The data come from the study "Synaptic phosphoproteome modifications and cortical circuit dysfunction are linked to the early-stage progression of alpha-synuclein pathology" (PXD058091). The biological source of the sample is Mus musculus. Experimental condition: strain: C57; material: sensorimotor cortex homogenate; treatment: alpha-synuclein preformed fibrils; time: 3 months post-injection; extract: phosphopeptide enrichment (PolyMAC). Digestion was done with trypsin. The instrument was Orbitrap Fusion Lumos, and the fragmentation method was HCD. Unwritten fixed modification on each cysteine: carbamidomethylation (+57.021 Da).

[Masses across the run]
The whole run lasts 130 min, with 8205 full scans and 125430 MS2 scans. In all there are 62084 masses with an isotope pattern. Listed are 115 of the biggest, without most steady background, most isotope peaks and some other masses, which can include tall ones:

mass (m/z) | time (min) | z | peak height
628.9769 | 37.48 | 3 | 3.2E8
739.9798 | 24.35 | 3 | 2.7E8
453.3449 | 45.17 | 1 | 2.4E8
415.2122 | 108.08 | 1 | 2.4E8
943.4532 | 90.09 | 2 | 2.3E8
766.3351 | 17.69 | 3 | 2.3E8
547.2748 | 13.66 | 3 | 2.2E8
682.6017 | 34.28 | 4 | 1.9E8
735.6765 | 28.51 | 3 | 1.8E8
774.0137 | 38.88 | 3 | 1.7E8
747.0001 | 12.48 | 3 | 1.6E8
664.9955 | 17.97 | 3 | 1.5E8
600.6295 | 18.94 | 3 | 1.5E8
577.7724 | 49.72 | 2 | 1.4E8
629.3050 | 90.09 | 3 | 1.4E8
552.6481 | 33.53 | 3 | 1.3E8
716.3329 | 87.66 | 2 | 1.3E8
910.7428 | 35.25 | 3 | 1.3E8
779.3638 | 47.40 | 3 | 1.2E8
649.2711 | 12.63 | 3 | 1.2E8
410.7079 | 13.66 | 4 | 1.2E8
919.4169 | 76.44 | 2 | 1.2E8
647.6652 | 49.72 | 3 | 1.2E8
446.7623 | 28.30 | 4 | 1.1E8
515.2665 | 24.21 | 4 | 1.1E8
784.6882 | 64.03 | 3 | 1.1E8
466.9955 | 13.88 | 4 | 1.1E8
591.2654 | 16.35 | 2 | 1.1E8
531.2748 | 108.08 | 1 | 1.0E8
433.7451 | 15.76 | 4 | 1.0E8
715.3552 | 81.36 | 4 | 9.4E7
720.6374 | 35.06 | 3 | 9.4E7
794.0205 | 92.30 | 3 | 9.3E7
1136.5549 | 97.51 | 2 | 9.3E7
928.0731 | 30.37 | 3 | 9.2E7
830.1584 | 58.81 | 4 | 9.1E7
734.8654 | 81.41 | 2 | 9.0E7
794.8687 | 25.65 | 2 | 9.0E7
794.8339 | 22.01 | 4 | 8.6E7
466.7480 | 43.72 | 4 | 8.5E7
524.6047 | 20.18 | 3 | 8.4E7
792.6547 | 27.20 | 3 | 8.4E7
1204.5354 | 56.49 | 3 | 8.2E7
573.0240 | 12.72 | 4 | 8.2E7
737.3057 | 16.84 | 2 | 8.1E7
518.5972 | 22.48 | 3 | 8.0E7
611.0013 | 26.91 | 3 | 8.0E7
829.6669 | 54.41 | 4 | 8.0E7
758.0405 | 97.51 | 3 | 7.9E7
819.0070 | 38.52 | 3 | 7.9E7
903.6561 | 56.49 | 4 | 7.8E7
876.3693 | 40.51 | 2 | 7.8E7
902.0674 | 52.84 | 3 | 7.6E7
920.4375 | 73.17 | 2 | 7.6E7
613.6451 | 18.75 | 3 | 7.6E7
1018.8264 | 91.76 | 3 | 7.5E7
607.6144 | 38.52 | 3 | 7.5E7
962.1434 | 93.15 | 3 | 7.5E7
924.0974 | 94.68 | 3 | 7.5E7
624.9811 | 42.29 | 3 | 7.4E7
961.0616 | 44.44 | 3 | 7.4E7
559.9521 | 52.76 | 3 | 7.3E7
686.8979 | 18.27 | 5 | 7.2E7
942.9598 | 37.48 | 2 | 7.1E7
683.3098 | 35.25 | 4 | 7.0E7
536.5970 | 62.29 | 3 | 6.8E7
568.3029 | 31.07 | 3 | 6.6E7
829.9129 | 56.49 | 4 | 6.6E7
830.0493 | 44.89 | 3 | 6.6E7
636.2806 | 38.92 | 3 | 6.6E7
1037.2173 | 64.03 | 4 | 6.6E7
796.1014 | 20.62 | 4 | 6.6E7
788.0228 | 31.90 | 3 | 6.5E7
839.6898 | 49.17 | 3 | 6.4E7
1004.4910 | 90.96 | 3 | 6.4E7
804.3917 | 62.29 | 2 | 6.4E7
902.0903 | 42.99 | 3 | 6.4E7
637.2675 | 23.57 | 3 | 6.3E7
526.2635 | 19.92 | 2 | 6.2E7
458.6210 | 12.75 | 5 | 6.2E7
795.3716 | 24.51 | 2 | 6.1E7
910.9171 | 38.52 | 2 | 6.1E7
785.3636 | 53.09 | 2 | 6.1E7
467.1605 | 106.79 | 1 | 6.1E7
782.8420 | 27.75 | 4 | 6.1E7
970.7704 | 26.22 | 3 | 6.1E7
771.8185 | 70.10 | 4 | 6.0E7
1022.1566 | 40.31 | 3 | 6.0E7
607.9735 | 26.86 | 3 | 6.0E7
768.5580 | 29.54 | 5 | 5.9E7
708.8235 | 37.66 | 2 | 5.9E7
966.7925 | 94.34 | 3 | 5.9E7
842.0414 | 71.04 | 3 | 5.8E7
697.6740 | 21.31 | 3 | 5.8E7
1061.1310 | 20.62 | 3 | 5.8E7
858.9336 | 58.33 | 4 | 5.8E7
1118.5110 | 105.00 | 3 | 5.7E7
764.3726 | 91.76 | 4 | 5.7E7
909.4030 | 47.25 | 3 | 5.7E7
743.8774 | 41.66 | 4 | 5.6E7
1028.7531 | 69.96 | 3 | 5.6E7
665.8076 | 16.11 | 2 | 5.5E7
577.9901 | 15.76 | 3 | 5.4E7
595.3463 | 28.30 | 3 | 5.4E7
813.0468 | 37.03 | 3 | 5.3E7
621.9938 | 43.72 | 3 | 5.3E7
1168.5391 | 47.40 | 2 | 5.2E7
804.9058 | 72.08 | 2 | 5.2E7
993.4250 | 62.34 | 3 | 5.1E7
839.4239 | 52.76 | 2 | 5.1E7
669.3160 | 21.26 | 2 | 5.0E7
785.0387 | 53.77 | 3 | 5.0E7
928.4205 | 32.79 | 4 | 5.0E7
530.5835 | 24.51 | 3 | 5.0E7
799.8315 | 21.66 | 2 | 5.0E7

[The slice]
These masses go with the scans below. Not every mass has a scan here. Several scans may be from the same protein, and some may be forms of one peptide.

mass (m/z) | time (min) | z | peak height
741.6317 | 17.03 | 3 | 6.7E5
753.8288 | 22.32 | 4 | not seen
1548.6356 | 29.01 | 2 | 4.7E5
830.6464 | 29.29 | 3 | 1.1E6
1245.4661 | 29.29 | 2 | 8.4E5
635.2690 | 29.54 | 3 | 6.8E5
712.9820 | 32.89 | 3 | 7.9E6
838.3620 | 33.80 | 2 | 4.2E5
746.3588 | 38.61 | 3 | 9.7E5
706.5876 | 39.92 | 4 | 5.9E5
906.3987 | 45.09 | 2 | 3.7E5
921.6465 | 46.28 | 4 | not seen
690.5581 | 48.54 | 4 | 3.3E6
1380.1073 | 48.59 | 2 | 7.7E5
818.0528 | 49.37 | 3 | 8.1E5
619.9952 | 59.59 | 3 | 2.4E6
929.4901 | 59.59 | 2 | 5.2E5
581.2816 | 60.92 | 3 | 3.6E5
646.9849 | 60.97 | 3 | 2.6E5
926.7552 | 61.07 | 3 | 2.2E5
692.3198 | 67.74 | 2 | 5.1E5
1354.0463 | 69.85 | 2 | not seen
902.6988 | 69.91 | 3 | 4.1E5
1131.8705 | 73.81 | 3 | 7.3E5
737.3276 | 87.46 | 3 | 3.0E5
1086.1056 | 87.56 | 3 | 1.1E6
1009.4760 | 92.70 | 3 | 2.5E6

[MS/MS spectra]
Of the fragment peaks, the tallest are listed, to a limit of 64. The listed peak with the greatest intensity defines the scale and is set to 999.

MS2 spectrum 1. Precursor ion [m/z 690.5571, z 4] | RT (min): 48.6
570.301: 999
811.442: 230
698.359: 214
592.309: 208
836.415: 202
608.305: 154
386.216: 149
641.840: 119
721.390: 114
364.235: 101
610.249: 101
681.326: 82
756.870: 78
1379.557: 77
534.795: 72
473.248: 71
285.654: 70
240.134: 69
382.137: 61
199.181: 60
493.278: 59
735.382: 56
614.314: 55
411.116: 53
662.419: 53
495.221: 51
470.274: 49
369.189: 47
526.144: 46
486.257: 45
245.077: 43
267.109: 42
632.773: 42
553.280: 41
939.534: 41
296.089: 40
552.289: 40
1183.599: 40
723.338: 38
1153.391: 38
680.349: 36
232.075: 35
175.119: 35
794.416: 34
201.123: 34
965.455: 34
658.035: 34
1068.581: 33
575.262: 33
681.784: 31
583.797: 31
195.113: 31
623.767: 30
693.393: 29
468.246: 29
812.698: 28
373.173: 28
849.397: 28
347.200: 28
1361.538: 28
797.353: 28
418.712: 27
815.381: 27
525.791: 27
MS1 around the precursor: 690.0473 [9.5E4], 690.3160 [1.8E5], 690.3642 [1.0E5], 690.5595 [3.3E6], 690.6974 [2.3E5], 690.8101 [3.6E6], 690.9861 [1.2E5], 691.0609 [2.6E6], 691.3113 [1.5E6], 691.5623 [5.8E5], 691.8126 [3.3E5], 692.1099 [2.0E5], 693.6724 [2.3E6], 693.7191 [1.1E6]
Peak identities:
mz,ion
175.119,y1
386.216,y3
473.248,y4
570.301,y5
285.654,y5(2+)
698.359,y6
811.442,y7
939.534,y8
470.274,y8(2+)
1068.581,y9
534.795,y9(2+)
1183.599,y10
592.309,y10(2+)
641.840,y11(2+)
756.870,y13(2+)
364.235,b3
493.278,b4
608.305,b5
721.390,b6
836.415,b7
418.712,b7(2+)
965.455,b8
369.189,y3-NH3
552.289,y5-H2O
680.349,y6-H2O
681.326,y6-NH3
794.416,y7-NH3
525.791,y9-H2O(2+)
583.797,y10-NH3(2+)
575.262,b10-H3PO4(2+)
632.773,b11-H3PO4(2+)
1379.557,b12-H3PO4
199.181,a2
693.393,a6
245.077,internal-ED
267.109,internal-HE
373.173,internal-DEK
382.137,internal-HED
486.257,internal-DEKL
495.221,internal-LHED
Possible sequences:
  LLHEDLDES[+79.9663]DDDVDEKLQPSPNR (almost certain)
Protein: Arf-GAP with SH3 domain, ANK repeat and PH domain-containing protein 2 (Asap2, Q7SIG6)

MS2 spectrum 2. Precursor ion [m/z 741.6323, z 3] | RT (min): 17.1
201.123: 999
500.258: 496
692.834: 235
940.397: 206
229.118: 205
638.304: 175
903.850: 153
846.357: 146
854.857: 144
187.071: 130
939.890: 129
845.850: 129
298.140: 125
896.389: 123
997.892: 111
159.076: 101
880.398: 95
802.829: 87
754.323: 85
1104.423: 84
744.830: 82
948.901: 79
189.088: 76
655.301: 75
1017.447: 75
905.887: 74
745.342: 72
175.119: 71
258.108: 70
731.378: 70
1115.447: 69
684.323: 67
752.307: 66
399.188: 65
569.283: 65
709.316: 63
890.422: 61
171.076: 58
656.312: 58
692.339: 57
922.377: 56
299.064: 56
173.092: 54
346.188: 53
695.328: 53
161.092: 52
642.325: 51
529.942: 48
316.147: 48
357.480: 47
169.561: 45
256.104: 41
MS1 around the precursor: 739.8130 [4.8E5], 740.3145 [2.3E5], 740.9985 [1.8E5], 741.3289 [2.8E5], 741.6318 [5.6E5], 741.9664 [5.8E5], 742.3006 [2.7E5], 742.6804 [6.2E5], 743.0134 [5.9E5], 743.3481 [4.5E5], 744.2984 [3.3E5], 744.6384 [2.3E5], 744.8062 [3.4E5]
Peak identities:
mz,ion
175.119,y1
346.188,y4
500.258,y6
1115.447,y11
752.307,y14(2+)
802.829,y15(2+)
903.850,y17(2+)
997.892,y19(2+)
229.118,b2
316.147,b3
569.283,y7-H3PO4
656.312,y8-H3PO4
880.398,y10-H3PO4
1017.447,y11-H3PO4
854.857,y17-H3PO4(2+)
948.901,y19-H3PO4(2+)
298.140,b3-H2O
399.188,b4-H2O
201.123,a2
161.092,internal-ST-CO
171.076,internal-ST-H2O
189.088,internal-ST
Possible sequences:
  DLSTSDTCVEHSHSS[+79.9663]PGGGGR (highly likely)
Protein: Potassium channel subfamily K member 3 (Kcnk3, O35111)

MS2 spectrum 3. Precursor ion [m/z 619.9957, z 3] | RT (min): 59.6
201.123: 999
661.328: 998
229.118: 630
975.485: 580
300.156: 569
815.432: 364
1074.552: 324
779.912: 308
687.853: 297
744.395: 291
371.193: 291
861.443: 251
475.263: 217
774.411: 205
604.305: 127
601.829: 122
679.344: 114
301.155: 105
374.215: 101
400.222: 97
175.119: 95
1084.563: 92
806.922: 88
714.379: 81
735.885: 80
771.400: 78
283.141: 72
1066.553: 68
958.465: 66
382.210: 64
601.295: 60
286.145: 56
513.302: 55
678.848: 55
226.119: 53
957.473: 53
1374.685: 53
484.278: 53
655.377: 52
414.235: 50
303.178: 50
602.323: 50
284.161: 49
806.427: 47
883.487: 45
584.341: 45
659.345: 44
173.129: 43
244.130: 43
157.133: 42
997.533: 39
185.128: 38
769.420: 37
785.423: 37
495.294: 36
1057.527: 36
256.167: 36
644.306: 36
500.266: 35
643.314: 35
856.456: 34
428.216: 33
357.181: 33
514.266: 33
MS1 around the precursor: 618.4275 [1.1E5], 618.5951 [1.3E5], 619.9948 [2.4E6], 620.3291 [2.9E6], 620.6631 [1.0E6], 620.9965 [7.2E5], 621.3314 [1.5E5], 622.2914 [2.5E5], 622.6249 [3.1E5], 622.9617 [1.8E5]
Peak identities:
mz,ion
175.119,y1
303.178,y2
374.215,y3
475.263,y4
604.305,y5
661.328,y6
774.411,y7
861.443,y8
975.485,y9
1074.552,y10
601.829,y11(2+)
659.345,y12(2+)
687.853,y13(2+)
744.395,y14(2+)
779.912,y15(2+)
815.432,y16(2+)
229.118,b2
300.156,b3
371.193,b4
484.278,b5
883.487,b9
997.533,b10
1084.563,b11
643.314,y6-H2O
644.306,y6-NH3
957.473,y9-H2O
958.465,y9-NH3
1057.527,y10-NH3
678.848,y13-H2O(2+)
679.344,y13-NH3(2+)
735.885,y14-NH3(2+)
771.400,y15-NH3(2+)
806.427,y16-H2O(2+)
806.922,y16-NH3(2+)
1066.553,b11-H2O
201.123,a2
157.133,internal-LA-CO
185.128,internal-LA
244.130,internal-DK
256.167,internal-LAA
400.222,internal-GDKV
414.235,internal-LGDK
Possible sequences:
  DLAALGDKVNSLGETAQR (almost certain)
Protein: Spectrin alpha chain, non-erythrocytic 1 (Sptan1, P16546)

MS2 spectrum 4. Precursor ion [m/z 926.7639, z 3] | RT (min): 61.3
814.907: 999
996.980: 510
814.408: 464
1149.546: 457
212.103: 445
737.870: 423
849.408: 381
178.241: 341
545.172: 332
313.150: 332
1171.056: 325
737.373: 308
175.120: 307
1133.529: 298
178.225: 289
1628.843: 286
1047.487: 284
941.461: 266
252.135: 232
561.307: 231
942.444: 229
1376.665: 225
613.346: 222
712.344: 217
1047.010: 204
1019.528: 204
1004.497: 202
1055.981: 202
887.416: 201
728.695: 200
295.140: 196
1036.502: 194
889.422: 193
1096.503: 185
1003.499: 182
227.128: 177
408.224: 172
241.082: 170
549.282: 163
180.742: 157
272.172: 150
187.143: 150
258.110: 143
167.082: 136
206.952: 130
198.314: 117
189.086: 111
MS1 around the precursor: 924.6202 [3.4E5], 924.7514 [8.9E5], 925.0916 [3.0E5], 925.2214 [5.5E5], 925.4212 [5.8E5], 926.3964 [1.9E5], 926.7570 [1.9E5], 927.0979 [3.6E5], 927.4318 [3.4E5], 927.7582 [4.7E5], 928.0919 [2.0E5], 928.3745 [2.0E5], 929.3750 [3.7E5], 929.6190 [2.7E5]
Peak identities:
mz,ion
175.120,y1
549.282,y5
712.344,y6
849.408,y7
1149.546,y11
1376.665,y14
737.373,y15(2+)
814.408,y17(2+)
887.416,b8
408.224,b4-H2O
212.103,internal-GPG
252.135,internal-PGP
295.140,internal-PNT-H2O
313.150,internal-PNT
737.870,y15(2+) M+1
Possible sequences:
  LPNTYPNSPS[+79.9663]PGPGGLGGSVHYATMAR (about even)
  LPNTYPNS[+79.9663]PSPGPGGLGGSVHYATMAR (less likely)
The doubt is over which residue is modified.
Protein: Dedicator of cytokinesis protein 7 (Dock7, Q8R1A4), if the peptide is right

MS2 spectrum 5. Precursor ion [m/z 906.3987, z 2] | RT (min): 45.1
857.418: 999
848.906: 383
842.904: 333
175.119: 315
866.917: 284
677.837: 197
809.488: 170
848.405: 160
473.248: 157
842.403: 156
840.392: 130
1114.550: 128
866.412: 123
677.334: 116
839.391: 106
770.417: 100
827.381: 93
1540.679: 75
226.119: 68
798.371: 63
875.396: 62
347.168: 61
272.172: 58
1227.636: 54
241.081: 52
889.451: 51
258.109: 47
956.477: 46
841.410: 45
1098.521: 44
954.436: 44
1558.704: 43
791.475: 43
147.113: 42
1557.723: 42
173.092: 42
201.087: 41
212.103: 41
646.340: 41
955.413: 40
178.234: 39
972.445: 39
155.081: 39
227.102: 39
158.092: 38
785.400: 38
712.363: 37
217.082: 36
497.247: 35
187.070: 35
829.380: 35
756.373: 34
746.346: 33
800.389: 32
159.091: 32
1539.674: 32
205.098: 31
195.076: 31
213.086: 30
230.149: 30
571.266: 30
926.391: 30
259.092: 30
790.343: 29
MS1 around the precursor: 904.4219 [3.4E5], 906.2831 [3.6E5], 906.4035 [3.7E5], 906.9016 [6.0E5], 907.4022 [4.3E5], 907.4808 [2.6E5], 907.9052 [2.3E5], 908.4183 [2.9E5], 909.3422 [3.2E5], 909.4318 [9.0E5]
Peak identities:
mz,ion
175.119,y1
347.168,y3
646.340,y5
857.418,y7
972.445,y8
677.334,y11(2+)
205.098,b2
158.092,y1-NH3
840.392,y7-NH3
955.413,y8-NH3
954.436,b9-H3PO4
1539.674,b14-H3PO4
497.247,internal-PQRD
159.091,imm. W
Possible sequences:
  FGSS[+79.9663]PQRDPNWIGDR (more likely than not)
  FGS[+79.9663]SPQRDPNWIGDR (less likely)
The doubt is over which residue is modified.
Protein: Protein CASC3 (Casc3, Q8K3W3)

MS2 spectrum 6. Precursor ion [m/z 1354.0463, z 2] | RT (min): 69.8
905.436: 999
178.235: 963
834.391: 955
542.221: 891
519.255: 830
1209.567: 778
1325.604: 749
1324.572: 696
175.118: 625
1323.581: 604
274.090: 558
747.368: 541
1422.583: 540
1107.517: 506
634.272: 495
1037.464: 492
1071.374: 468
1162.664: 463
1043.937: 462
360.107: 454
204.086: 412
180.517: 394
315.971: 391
Peak identities:
mz,ion
175.118,y1
519.255,y4
634.272,y5
747.368,y6
834.391,y7
905.436,y8
1107.517,y10
1323.581,y12
542.221,b5-H3PO4
360.107,internal-DED
Possible sequences:
  T[+79.9663]NSEQVDEDADVDTAMASLDEQSR with an M+1 precursor (about even)
  TNS[+79.9663]EQVDEDADVDTAMASLDEQSR with an M+1 precursor (less likely)
The doubt is over which residue is modified.
Protein: Ubiquitin carboxyl-terminal hydrolase 20 (Usp20, Q8C6M1)

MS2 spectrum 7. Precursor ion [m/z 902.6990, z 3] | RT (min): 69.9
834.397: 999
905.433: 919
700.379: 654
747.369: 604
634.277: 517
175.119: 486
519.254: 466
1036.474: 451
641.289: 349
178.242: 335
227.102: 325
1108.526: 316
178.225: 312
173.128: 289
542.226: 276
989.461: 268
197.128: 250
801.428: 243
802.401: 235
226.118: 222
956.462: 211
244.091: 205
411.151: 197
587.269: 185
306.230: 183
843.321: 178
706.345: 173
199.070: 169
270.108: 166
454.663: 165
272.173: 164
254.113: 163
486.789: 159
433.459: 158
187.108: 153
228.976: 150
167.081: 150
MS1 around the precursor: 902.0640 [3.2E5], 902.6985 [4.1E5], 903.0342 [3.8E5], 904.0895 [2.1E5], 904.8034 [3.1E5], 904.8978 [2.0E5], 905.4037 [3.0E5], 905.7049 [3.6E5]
Peak identities:
mz,ion
175.119,y1
519.254,y4
634.277,y5
747.369,y6
834.397,y7
905.433,y8
1036.474,y9
199.070,b2-NH3
542.226,b5-H3PO4
641.289,b6-H3PO4
Possible sequences:
  TNS[+79.9663]EQVDEDADVDTAMASLDEQSR (about even)
  T[+79.9663]NSEQVDEDADVDTAMASLDEQSR (less likely)
  TNSEQVDEDADVDT[+79.9663]AMASLDEQSR (less likely)
The doubt is over which residue is modified.
Protein: Ubiquitin carboxyl-terminal hydrolase 20 (Usp20, Q8C6M1)

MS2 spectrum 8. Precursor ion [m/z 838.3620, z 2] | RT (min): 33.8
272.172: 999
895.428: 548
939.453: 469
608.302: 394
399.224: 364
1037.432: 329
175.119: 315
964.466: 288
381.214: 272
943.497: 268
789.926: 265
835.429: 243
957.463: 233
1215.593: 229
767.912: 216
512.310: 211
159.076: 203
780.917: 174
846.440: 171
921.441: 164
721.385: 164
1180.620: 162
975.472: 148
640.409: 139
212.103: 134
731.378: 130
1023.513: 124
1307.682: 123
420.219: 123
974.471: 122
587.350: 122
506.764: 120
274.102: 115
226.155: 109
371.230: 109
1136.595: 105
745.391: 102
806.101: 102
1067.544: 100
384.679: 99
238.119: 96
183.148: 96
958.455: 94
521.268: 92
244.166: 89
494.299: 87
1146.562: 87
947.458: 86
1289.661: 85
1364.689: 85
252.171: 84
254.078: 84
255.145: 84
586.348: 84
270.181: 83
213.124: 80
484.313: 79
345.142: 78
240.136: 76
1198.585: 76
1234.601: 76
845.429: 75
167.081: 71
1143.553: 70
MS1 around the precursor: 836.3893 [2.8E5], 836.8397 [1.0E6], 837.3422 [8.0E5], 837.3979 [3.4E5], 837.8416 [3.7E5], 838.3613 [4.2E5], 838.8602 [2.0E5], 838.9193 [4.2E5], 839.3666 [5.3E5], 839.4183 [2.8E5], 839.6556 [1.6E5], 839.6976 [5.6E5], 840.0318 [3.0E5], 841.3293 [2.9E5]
Peak identities:
mz,ion
175.119,y1
420.219,y4
521.268,y5
608.302,y6
721.385,y7
835.429,y8
964.466,y9
159.076,b2
345.142,b4
947.458,y9-NH3
1146.562,y11-H3PO4
212.103,b3-H2O
274.102,internal-SAD
Possible sequences:
  ASADSS[+79.9663]LENLSTASSR (more likely than not)
  ASADS[+79.9663]SLENLSTASSR (less likely)
The doubt is over which residue is modified.
Protein: RAS protein activator like 2 (Rasal2, E9PW37)

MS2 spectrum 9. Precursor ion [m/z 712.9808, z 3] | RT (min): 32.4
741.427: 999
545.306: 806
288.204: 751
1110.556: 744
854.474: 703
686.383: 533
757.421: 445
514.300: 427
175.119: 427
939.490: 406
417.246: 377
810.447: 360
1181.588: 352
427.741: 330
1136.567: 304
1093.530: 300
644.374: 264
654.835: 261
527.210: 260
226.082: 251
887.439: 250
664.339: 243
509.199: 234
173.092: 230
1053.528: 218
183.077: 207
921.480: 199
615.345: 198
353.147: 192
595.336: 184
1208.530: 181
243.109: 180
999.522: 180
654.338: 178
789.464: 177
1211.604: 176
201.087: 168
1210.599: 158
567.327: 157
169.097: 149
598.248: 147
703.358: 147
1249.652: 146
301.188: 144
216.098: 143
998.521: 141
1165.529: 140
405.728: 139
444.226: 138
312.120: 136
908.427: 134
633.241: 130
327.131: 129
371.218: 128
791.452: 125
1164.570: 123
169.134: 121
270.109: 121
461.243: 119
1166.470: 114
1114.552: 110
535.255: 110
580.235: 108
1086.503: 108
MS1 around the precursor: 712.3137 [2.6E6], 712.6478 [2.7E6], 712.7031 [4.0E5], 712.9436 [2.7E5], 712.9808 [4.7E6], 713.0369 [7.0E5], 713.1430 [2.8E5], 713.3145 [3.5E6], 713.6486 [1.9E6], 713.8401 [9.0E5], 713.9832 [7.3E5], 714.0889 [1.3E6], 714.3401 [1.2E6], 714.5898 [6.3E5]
Peak identities:
mz,ion
175.119,y1
288.204,y2
417.246,y3
545.306,y4
644.374,y5
741.427,y6
371.218,y6(2+)
908.427,y7
1208.530,y10
201.087,b2
810.447,y7-H3PO4
405.728,y7-H3PO4(2+)
939.490,y8-H3PO4
1053.528,y9-H3PO4
1110.556,y10-H3PO4
1181.588,y11-H3PO4
183.077,b2-H2O
312.120,b3-H2O
527.210,b5-H2O
598.248,b6-H2O
173.092,a2
216.098,internal-NT
243.109,internal-NQ
Possible sequences:
  EAENTANQAGNES[+79.9663]PVQELR (almost certain)
Protein: WD repeat-containing protein 44 (Wdr44, Q6NVE8)

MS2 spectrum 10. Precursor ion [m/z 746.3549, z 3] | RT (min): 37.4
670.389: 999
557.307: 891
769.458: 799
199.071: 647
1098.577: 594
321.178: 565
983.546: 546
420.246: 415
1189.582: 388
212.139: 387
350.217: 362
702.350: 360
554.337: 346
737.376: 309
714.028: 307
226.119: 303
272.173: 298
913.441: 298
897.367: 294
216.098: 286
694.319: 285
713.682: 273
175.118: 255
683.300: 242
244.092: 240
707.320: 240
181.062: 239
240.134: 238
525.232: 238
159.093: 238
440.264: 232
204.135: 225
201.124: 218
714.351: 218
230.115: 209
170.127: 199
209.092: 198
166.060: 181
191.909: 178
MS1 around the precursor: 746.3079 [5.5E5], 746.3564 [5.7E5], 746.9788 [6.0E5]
Peak identities:
mz,ion
321.178,y3
420.246,y4
557.307,y5
670.389,y6
769.458,y7
983.546,y9
1098.577,y10
159.093,b3(2+)
897.367,b8
212.139,b2-H2O
913.441,b9-H3PO4
713.682,parent-H3PO4(3+)
201.124,internal-SL
216.098,internal-QD-CO
244.092,internal-QD
350.217,internal-VLH
Possible sequences:
  KTSLDGS[+79.9663]QNQDDVVLHVSSK (about even)
  KTS[+79.9663]LDGSQNQDDVVLHVSSK (less likely)
  KT[+79.9663]SLDGSQNQDDVVLHVSSK (less likely)
The doubt is over which residue is modified.
Protein: Neuron navigator 3 (Nav3, Q80TN7)

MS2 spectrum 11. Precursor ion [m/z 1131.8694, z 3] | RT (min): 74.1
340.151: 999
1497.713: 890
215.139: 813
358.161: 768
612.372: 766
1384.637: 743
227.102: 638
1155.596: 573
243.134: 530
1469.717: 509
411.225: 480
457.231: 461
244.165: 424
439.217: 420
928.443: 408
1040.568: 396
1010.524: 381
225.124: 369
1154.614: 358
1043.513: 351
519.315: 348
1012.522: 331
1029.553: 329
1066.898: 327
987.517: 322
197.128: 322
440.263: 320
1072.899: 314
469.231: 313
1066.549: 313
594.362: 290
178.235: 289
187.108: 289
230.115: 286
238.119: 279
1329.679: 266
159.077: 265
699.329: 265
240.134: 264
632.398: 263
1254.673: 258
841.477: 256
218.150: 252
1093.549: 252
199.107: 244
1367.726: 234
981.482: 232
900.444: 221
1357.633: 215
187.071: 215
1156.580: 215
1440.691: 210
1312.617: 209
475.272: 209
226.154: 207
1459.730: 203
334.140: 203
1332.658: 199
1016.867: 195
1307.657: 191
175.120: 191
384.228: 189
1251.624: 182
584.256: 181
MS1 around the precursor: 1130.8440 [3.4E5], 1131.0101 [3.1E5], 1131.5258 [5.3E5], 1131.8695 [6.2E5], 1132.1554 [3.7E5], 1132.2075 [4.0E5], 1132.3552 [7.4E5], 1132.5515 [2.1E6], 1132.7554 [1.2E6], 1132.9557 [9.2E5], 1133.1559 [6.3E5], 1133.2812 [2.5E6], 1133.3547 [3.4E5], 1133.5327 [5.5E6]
Peak identities:
mz,ion
218.150,y2
519.315,y5
632.398,y6
1312.617,y13
159.077,b2
230.115,b3
900.444,b10
1384.637,b14
1497.713,b15
1029.553,y11-H3PO4
1469.717,a15
Possible sequences:
  TGAAGDSLARPEEELPEIENGQGS[+79.9663]AAEISTIAK with an M+2 precursor (highly likely)
Protein: Protein phosphatase 1 regulatory subunit 29 (Elfn2, Q68FM6)

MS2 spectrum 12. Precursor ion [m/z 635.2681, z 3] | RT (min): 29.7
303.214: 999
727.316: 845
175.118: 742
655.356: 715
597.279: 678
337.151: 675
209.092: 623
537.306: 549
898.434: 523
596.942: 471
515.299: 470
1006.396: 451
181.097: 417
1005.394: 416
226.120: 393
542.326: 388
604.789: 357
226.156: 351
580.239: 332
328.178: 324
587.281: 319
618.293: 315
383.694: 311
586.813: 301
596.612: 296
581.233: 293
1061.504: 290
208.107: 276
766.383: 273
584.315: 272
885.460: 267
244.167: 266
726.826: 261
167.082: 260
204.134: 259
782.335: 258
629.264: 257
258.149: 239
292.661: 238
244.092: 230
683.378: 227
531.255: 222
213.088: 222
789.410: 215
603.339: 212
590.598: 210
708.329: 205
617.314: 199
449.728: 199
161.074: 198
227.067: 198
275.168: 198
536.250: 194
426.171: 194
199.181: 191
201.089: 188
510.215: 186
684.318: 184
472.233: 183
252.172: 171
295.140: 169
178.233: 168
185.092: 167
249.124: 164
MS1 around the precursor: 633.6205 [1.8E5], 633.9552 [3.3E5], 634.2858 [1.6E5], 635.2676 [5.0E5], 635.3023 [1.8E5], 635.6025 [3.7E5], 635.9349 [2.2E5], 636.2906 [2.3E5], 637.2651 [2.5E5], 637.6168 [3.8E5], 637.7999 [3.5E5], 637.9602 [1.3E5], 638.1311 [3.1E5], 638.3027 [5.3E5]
Peak identities:
mz,ion
175.118,y1
303.214,y2
515.299,y4
258.149,y4(2+)
580.239,y9(2+)
226.120,b2
584.315,y5-H3PO4
292.661,y5-H3PO4(2+)
655.356,y6-H3PO4
328.178,y6-H3PO4(2+)
898.434,y8-H3PO4
449.728,y8-H3PO4(2+)
1061.504,y9-H3PO4
531.255,y9-H3PO4(2+)
604.789,y10-H3PO4(2+)
726.826,y12-H3PO4(2+)
208.107,b2-H2O
209.092,b2-NH3
337.151,b3-NH3
727.316,b6-H2O
1005.394,b8-H2O
1006.396,b8-NH3
629.264,parent-H2O(3+)
185.092,internal-PD-CO
213.088,internal-PD
244.092,internal-QD
Possible sequences:
  QPQDEFYDQAS[+79.9663]PDKR (highly likely)
Protein: Protocadherin 9 (Pcdh9, F8VPK8)

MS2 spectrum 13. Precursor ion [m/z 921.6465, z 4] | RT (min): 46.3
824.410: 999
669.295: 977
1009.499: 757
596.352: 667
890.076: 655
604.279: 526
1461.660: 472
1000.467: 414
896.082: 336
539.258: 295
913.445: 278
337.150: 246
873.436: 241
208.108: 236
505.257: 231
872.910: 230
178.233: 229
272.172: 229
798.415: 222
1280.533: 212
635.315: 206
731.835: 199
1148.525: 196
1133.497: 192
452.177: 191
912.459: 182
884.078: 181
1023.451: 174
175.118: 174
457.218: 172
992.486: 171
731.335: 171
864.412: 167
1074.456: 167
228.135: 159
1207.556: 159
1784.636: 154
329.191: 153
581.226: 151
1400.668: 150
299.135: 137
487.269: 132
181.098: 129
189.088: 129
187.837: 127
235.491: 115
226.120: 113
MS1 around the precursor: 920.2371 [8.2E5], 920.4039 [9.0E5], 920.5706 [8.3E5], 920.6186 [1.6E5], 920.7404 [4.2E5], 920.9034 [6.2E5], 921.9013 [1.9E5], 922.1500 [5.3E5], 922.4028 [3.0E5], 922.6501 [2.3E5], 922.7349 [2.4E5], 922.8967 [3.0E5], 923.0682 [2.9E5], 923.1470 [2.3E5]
Peak identities:
mz,ion
175.118,y1
272.172,y2
329.191,y3
596.352,y6
798.415,y8
912.459,y9
1009.499,y10
505.257,y10(2+)
226.120,b2
1280.533,b22(2+)
992.486,y10-NH3
208.108,b2-H2O
337.150,b3-NH3
452.177,b4-NH3
581.226,b5-NH3
299.135,internal-PNS
Possible sequences:
  QPQDEFYDQAS[+79.9663]PDKRTEADGNSDPNSDGPLGPR (more likely than not)
  QPQDEFYDQASPDKRTEADGNS[+79.9663]DPNSDGPLGPR (less likely)
  QPQDEFYDQASPDKRT[+79.9663]EADGNSDPNSDGPLGPR (less likely)
The doubt is over which residue is modified.
Protein: Protocadherin 9 (Pcdh9, F8VPK8)

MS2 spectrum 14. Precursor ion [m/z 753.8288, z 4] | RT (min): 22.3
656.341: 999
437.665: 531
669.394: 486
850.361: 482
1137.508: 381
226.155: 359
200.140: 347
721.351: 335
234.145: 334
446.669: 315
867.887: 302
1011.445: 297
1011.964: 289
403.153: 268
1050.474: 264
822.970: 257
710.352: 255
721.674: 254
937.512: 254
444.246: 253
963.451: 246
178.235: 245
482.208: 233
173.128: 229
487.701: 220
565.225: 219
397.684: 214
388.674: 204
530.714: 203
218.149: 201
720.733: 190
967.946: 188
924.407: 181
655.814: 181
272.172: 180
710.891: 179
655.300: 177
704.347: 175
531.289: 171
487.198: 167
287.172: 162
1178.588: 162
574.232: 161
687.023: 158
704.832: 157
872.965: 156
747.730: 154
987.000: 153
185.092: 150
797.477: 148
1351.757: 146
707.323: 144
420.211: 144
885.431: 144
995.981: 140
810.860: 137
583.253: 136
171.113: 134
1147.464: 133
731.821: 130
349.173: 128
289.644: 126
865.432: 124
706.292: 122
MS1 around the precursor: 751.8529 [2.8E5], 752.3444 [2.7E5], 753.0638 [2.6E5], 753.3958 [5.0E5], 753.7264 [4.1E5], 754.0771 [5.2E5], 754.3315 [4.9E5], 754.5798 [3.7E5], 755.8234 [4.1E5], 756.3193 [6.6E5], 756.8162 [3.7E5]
Peak identities:
mz,ion
234.145,y2
349.173,y3
420.211,y4
706.292,y7
850.361,y9
963.451,y10
1050.474,y11
1137.508,y12
731.821,y15(2+)
810.860,y17(2+)
867.887,y18(2+)
924.407,y19(2+)
967.946,y20(2+)
1011.445,y21(2+)
403.153,b6(2+)
446.669,b7(2+)
289.644,b5-H3PO4(2+)
707.323,b6-H3PO4
397.684,b7-H3PO4(2+)
437.665,b7-H2O(2+)
487.198,b8-H2O(2+)
530.714,b9-H2O(2+)
1147.464,b10-H2O
574.232,b10-H2O(2+)
Possible sequences:
  RQHS[+79.9663]SESVSSINSATSHSSIGSGNDADSK (about even)
  RQHSS[+79.9663]ESVSSINSATSHSSIGSGNDADSK (about even)
The doubt is over which residue is modified.
Protein: Neuron navigator 3 (Nav3, Q80TN7)

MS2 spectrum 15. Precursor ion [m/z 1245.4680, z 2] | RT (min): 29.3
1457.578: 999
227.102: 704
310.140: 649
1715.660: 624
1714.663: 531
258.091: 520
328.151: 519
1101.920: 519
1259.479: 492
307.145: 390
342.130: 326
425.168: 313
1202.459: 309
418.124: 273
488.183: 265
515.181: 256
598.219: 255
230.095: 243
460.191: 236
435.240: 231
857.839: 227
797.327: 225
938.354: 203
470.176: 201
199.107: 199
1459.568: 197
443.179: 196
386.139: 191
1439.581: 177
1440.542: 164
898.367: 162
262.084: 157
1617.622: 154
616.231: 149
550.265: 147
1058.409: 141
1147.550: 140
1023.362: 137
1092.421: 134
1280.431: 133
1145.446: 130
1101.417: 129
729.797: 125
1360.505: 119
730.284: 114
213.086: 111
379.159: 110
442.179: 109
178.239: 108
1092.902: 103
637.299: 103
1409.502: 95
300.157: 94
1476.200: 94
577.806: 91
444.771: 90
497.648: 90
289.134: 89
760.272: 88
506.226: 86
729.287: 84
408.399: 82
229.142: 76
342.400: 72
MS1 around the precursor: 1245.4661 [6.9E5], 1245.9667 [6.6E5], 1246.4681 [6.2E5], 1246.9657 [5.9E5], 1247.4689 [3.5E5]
Peak identities:
mz,ion
307.145,y2
435.240,y3
550.265,y4
637.299,y5
797.327,y6
898.367,y7
1058.409,y8
1145.446,y9
1202.459,y10
1259.479,y11
1457.578,y13
729.287,y13(2+)
1617.622,y14
1714.663,y15
857.839,y15(2+)
1101.417,y19(2+)
386.139,b3
515.181,b4
616.231,b5
289.134,y2-H2O
1439.581,y13-H2O
1440.542,y13-NH3
1092.421,y19-H2O(2+)
1092.902,y19-NH3(2+)
598.219,b5-H2O
199.107,internal-PT
213.086,internal-DP
227.102,internal-PE
230.095,internal-CP-CO
258.091,internal-CP
262.084,internal-TC
310.140,internal-PET-H2O
328.151,internal-PET
342.130,internal-DPE
418.124,internal-CPC
443.179,internal-DPET
488.183,internal-PETC
1715.660,y15 M+1
Possible sequences:
  [+42.0106]-MDPETCPCPTGGSCTCSDKCK (almost certain)
Protein: Metallothionein-3 (Mt3, P28184)

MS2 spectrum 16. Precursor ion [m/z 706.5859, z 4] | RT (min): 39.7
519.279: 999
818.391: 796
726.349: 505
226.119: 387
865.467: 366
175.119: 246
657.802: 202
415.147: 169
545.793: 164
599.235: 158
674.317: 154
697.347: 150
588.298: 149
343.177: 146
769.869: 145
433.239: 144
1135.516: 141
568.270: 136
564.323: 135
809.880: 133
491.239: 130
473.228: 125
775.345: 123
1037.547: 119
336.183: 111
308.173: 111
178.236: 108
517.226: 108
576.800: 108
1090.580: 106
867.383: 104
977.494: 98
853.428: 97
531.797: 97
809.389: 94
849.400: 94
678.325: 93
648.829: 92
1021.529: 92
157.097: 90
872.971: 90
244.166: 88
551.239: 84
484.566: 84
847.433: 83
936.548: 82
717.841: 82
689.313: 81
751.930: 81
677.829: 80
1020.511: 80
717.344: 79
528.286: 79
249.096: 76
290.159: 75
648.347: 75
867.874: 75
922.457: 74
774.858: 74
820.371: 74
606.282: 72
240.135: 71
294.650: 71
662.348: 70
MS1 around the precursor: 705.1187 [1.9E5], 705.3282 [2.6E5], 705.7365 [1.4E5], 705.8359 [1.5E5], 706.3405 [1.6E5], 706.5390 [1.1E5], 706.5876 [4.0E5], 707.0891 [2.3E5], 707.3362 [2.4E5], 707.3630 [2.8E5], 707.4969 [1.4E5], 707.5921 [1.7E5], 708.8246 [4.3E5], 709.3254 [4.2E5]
Peak identities:
mz,ion
175.119,y1
336.183,y5(2+)
1135.516,y9
568.270,y9(2+)
775.345,y13(2+)
517.226,y13(3+)
867.383,y15(2+)
308.173,b3
564.323,b5
240.135,b7(3+)
865.467,b8
433.239,b8(2+)
1090.580,b10
545.793,b10(2+)
1037.547,y9-H3PO4
519.279,y9-H3PO4(2+)
576.800,y10-H3PO4(2+)
677.829,y12-H3PO4(2+)
726.349,y13-H3PO4(2+)
769.869,y14-H3PO4(2+)
818.391,y15-H3PO4(2+)
290.159,b3-H2O
226.119,internal-QP
415.147,internal-PSDD
599.235,internal-PSPSDD
678.325,y12-H3PO4(2+) M+1
Possible sequences:
  GLHKQPGFPQPSPSDDPSLS[+79.9663]PRQDR (more likely than not)
  GLHKQPGFPQPSPSDDPS[+79.9663]LSPRQDR (less likely)
The doubt is over which residue is modified.
Protein: Protein phosphatase 1 regulatory subunit 14A (Ppp1r14a, Q91VC7)

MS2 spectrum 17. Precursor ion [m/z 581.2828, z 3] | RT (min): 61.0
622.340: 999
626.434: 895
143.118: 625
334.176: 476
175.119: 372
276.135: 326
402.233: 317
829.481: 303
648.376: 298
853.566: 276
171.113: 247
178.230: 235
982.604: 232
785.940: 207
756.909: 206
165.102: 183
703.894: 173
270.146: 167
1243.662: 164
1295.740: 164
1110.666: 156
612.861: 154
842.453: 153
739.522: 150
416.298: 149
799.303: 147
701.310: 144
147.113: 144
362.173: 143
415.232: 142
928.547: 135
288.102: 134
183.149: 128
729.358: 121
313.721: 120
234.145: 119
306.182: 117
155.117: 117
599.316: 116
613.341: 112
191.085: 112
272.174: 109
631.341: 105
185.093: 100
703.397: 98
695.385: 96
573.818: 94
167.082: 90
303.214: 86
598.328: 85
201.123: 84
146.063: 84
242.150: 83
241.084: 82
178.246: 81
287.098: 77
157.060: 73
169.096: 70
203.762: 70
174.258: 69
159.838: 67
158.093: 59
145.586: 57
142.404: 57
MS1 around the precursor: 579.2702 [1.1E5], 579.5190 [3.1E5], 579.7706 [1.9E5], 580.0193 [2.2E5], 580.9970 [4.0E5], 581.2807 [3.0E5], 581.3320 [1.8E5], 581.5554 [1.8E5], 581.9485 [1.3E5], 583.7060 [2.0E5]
Peak identities:
mz,ion
147.113,y1
234.145,y2
402.233,y4
829.481,y8
928.547,y9
573.818,y11(2+)
1243.662,y12
622.340,y12(2+)
613.341,y12-H2O(2+)
756.909,y15-H3PO4(2+)
288.102,b3-H3PO4
Possible sequences:
  MS[+79.9663]SIPSMVGEKLPASK (more likely than not)
  MSS[+79.9663]IPSMVGEKLPASK (less likely)
The doubt is over which residue is modified.
Protein: Protein phosphatase 1 regulatory subunit 29 (Elfn2, Q68FM6)
Likely also present: AVFQANQENLPILKR [z=3] - b2 171.113, y1 175.119, y2 303.214, y3 416.298, y5 626.434, y6 739.522, y7 853.566, y8 982.604, y9 1110.666, y11 1295.740

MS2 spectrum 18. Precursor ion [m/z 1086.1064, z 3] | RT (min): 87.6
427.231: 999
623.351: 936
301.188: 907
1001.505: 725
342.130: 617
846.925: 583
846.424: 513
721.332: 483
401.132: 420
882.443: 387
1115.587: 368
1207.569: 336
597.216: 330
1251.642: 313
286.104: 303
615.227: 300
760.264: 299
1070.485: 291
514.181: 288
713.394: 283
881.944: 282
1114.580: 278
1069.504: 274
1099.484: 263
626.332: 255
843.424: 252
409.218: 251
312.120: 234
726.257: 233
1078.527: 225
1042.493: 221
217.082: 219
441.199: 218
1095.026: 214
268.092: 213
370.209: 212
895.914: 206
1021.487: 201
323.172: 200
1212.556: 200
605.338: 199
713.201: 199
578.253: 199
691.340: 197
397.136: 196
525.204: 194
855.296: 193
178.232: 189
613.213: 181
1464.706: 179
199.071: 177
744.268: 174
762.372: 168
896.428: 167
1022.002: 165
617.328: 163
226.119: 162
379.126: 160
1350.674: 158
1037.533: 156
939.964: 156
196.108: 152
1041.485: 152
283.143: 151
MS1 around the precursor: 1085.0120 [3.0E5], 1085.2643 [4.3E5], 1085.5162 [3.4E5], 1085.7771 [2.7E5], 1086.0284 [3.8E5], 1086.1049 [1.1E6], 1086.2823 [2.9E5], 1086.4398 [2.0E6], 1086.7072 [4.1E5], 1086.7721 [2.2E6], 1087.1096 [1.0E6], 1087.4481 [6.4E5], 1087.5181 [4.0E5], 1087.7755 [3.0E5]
Peak identities:
mz,ion
301.188,y3
525.204,y5
721.332,y7
1099.484,y11
1212.556,y12
713.201,b6
370.209,y4-H3PO4
427.231,y5-H3PO4
623.351,y7-H3PO4
843.424,y9-H3PO4
1001.505,y11-H3PO4
1114.580,y12-H3PO4
1251.642,y13-H3PO4
626.332,y13-H3PO4(2+)
846.424,y17-H3PO4(2+)
881.944,y18-H3PO4(2+)
312.120,b3-H3PO4
514.181,b5-H3PO4
615.227,b6-H3PO4
744.268,b7-H3PO4
199.071,internal-ES-H2O
217.082,internal-ES
342.130,internal-PED
409.218,internal-HLGT
441.199,internal-PEDV
578.253,internal-PEDVH
691.340,internal-PEDVHL
846.925,y17-H3PO4(2+) M+1
882.443,y18-H3PO4(2+) M+1
1115.587,y12-H3PO4 M+1
Possible sequences:
  [+42.0106]-AS[+79.9663]ESDTEEFYDAPEDVHLGTGYPVGS[+79.9663]PGK (about even)
  [+42.0106]-ASES[+79.9663]DTEEFYDAPEDVHLGTGYPVGS[+79.9663]PGK (about even)
  [+42.0106]-ASESDT[+79.9663]EEFYDAPEDVHLGTGYPVGS[+79.9663]PGK (less likely)
The doubt is over which residue is modified.
Protein: WD repeat-containing protein 44 (Wdr44, Q6NVE8)

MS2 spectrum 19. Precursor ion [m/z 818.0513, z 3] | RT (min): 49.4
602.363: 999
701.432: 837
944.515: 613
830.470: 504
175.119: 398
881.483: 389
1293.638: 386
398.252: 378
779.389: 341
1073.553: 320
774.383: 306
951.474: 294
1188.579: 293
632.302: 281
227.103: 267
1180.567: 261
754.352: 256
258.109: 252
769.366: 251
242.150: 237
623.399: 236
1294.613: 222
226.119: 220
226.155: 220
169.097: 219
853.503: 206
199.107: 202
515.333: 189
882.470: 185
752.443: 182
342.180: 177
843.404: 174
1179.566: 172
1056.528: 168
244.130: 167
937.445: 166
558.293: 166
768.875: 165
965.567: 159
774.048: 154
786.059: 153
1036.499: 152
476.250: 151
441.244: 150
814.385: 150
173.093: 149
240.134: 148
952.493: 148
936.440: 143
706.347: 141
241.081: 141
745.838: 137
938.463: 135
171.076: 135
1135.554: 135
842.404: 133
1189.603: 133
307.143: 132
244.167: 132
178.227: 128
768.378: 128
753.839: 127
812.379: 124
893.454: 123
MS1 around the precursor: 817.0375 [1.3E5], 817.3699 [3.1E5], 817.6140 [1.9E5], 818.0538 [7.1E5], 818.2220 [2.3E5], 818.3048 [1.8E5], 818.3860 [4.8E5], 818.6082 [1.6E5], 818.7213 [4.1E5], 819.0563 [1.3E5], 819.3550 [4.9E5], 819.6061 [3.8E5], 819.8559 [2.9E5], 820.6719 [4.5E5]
Peak identities:
mz,ion
175.119,y1
515.333,y4
602.363,y5
701.432,y6
830.470,y7
944.515,y8
1073.553,y9
1188.579,y10
242.150,b2
398.252,b3
623.399,b5
752.443,b6
881.483,b7
441.244,b7(2+)
1056.528,y9-NH3
951.474,b8-NH3
476.250,b8-NH3(2+)
812.379,parent-NH3(3+)
226.155,internal-PK
Possible sequences:
  LQRPKEESS[+79.9663]EDENEVSNILR (about even)
  LQRPKEES[+79.9663]SEDENEVSNILR (about even)
The doubt is over which residue is modified.
Protein: OTU domain-containing protein 4 (Otud4, B2RRE7)

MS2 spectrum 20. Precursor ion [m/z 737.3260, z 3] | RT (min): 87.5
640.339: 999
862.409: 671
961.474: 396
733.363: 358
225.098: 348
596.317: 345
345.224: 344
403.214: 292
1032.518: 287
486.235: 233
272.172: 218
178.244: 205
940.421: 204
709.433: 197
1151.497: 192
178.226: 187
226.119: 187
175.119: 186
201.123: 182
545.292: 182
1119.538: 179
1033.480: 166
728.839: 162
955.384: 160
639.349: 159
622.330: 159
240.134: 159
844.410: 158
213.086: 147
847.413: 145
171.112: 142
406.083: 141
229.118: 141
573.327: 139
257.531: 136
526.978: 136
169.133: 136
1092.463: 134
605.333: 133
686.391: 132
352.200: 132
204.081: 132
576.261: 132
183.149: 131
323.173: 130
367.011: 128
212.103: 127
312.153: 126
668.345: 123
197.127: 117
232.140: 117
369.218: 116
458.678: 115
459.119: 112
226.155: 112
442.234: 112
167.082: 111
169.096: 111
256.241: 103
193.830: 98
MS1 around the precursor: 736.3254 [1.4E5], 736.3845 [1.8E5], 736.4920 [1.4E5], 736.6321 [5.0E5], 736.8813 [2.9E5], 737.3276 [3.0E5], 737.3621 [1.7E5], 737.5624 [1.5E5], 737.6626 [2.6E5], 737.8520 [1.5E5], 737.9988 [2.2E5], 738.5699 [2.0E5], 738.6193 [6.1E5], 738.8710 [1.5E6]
Peak identities:
mz,ion
175.119,y1
232.140,y2
345.224,y3
573.327,y5
733.363,y6
862.409,y7
961.474,y8
1032.518,y9
1119.538,y10
225.098,b2
576.261,b11-H3PO4(2+)
Possible sequences:
  SHESLLS[+79.9663]PCSAVECLDLGR (highly likely)
  SHES[+79.9663]LLSPCSAVECLDLGR (less likely)
The doubt is over which residue is modified.
Protein: RAS protein activator like 2 (Rasal2, E9PW37)

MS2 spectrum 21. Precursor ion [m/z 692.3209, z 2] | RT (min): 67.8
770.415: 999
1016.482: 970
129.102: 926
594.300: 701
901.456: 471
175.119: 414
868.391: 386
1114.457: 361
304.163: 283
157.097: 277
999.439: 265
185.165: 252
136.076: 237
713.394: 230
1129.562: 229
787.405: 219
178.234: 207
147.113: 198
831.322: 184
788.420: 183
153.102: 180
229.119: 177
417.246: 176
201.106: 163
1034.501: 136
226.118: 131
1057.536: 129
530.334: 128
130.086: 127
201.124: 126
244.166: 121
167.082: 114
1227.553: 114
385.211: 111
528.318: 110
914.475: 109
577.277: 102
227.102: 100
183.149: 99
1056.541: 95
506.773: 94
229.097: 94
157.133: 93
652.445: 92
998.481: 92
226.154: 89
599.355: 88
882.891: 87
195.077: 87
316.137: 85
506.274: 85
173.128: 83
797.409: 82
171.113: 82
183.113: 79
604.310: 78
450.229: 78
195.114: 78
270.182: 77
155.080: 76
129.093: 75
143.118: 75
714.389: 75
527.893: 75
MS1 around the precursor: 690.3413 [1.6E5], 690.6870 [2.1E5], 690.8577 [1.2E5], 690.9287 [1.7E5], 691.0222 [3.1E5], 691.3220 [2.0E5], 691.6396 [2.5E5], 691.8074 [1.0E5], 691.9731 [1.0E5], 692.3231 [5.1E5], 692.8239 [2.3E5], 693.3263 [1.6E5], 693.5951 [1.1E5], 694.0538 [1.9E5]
Peak identities:
mz,ion
175.119,y1
304.163,y2
417.246,y3
530.334,y4
868.391,y7
999.439,y8
1114.457,y9
1227.553,y10
157.097,b2
270.182,b3
385.211,b4
599.355,y5-H3PO4
713.394,y6-H3PO4
770.415,y7-H3PO4
901.456,y8-H3PO4
1016.482,y9-H3PO4
1129.562,y10-H3PO4
129.102,a2
201.124,internal-ID-CO
229.119,internal-ID
Possible sequences:
  GVIDMGNS[+79.9663]LIER (almost certain)
Protein: Spectrin alpha chain, non-erythrocytic 1 (Sptan1, P16546)

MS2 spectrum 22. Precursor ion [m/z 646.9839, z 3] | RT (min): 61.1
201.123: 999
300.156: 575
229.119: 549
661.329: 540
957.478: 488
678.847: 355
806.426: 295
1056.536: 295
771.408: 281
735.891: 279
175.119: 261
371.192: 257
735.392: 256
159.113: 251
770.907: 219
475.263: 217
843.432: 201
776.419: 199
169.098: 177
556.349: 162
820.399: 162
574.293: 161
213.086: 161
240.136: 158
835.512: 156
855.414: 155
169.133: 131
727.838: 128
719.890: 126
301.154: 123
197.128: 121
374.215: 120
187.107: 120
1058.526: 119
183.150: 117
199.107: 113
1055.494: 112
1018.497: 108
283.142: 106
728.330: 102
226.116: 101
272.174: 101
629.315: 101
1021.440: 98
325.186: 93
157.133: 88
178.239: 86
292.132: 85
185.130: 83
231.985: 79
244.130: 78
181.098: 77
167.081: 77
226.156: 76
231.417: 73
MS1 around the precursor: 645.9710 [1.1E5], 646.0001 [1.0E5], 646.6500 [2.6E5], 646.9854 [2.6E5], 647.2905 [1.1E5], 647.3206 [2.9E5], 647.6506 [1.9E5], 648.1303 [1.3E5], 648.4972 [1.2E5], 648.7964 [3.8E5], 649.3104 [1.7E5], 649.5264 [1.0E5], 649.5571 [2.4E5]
Peak identities:
mz,ion
175.119,y1
374.215,y3
475.263,y4
661.329,y6
727.838,y13(2+)
855.414,y16(2+)
229.119,b2
300.156,b3
371.192,b4
843.432,y8-H3PO4
957.478,y9-H3PO4
1056.536,y10-H3PO4
678.847,y13-H3PO4(2+)
735.392,y14-H3PO4(2+)
770.907,y15-H3PO4(2+)
806.426,y16-H3PO4(2+)
201.123,a2
157.133,internal-LA-CO
185.130,internal-LA
244.130,internal-DK
735.891,y14-H3PO4(2+) M+1
771.408,y15-H3PO4(2+) M+1
Possible sequences:
  DLAALGDKVNS[+79.9663]LGETAQR with an M+1 precursor (almost certain)
Protein: Spectrin alpha chain, non-erythrocytic 1 (Sptan1, P16546)

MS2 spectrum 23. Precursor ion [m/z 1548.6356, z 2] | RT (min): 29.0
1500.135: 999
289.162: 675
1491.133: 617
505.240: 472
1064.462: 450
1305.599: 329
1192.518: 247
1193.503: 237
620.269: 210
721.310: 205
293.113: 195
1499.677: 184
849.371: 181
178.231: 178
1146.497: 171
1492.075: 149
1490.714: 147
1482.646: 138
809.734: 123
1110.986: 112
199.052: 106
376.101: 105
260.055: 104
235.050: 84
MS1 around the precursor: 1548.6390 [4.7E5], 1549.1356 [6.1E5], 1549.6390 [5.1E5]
Peak identities:
mz,ion
289.162,y3
505.240,y5
620.269,y6
721.310,y7
849.371,y8
1064.462,y10
1192.518,y11
1305.599,y12
293.113,b2
Possible sequences:
  EYVSNDATQS[+79.9663]DDEEKLQSQQTDTDGGR (less likely)
  EYVS[+79.9663]NDATQSDDEEKLQSQQTDTDGGR (less likely)
  EYVSNDAT[+79.9663]QSDDEEKLQSQQTDTDGGR (less likely)
The doubt is over which residue is modified.
Protein: WD repeat-containing protein 44 (Wdr44, Q6NVE8)

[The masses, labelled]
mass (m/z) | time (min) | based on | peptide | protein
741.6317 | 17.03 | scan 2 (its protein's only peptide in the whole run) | DLSTSDTCVEHSHSS[+79.9663]PGGGGR | Kcnk3 (rests on one peptide)
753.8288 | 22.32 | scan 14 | RQHS[+79.9663]SESVSSINSATSHSSIGSGNDADSK (site uncertain) | Nav3
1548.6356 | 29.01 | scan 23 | EYVSNDATQS[+79.9663]DDEEKLQSQQTDTDGGR (site uncertain) | Wdr44
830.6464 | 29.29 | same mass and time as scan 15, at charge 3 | [+42.0106]-MDPETCPCPTGGSCTCSDKCK | Mt3
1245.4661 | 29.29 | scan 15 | [+42.0106]-MDPETCPCPTGGSCTCSDKCK | Mt3
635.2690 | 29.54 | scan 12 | QPQDEFYDQAS[+79.9663]PDKR | Pcdh9
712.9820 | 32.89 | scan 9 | EAENTANQAGNES[+79.9663]PVQELR | Wdr44
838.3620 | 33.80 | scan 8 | ASADSS[+79.9663]LENLSTASSR (site uncertain) | Rasal2
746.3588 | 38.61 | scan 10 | KTSLDGS[+79.9663]QNQDDVVLHVSSK (site uncertain) | Nav3
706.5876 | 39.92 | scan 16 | GLHKQPGFPQPSPSDDPSLS[+79.9663]PRQDR (site uncertain) | Ppp1r14a
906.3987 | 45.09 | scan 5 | FGSS[+79.9663]PQRDPNWIGDR (site uncertain) | Casc3
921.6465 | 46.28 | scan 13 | QPQDEFYDQAS[+79.9663]PDKRTEADGNSDPNSDGPLGPR (site uncertain) | Pcdh9
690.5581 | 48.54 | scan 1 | LLHEDLDES[+79.9663]DDDVDEKLQPSPNR | Asap2
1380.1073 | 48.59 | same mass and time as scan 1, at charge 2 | LLHEDLDES[+79.9663]DDDVDEKLQPSPNR | Asap2
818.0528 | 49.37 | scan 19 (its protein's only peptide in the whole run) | LQRPKEESS[+79.9663]EDENEVSNILR (site uncertain) | Otud4 (rests on one peptide)
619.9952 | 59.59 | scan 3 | DLAALGDKVNSLGETAQR | Sptan1
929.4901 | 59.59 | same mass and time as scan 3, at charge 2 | DLAALGDKVNSLGETAQR | Sptan1
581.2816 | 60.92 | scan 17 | MS[+79.9663]SIPSMVGEKLPASK (site uncertain) | Elfn2
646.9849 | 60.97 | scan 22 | DLAALGDKVNS[+79.9663]LGETAQR with an M+1 precursor | Sptan1
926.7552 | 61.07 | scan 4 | LPNTYPNSPS[+79.9663]PGPGGLGGSVHYATMAR (only a guess) | Dock7, if the peptide is right
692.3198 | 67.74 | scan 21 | GVIDMGNS[+79.9663]LIER | Sptan1
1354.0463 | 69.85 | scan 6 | T[+79.9663]NSEQVDEDADVDTAMASLDEQSR with an M+1 precursor (site uncertain) | Usp20
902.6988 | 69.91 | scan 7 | TNS[+79.9663]EQVDEDADVDTAMASLDEQSR (site uncertain) | Usp20
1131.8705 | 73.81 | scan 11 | TGAAGDSLARPEEELPEIENGQGS[+79.9663]AAEISTIAK with an M+2 precursor | Elfn2
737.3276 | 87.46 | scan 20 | SHESLLS[+79.9663]PCSAVECLDLGR (site uncertain) | Rasal2
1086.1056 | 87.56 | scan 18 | [+42.0106]-AS[+79.9663]ESDTEEFYDAPEDVHLGTGYPVGS[+79.9663]PGK (site uncertain) | Wdr44
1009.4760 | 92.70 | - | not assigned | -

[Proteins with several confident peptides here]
- Scans 3, 21 and 22: 2 peptides of Spectrin alpha chain, non-erythrocytic 1 (Sptan1, P16546). These scans cover residues 1281-1298 and 1608-1619 of its 2472 residues.
- Scans 8 and 20: 2 peptides of RAS protein activator like 2 (Rasal2, E9PW37). These scans cover residues 236-254 and 945-960 of its 1286 residues.
- Scans 9, 18 and 23: 3 peptides of WD repeat-containing protein 44 (Wdr44, Q6NVE8). These scans cover residues 2-30, 38-56 and 396-422 of its 915 residues.
- Scans 10 and 14: 2 peptides of Neuron navigator 3 (Nav3, Q80TN7). These scans cover residues 1114-1133 and 1669-1697 of its 2359 residues.
- Scans 11 and 17: 2 peptides of Protein phosphatase 1 regulatory subunit 29 (Elfn2, Q68FM6). These scans cover residues 470-485 and 507-539 of its 823 residues.
- Scans 12 and 13: 2 peptides of Protocadherin 9 (Pcdh9, F8VPK8). These scans cover residues 1088-1120 of its 1237 residues.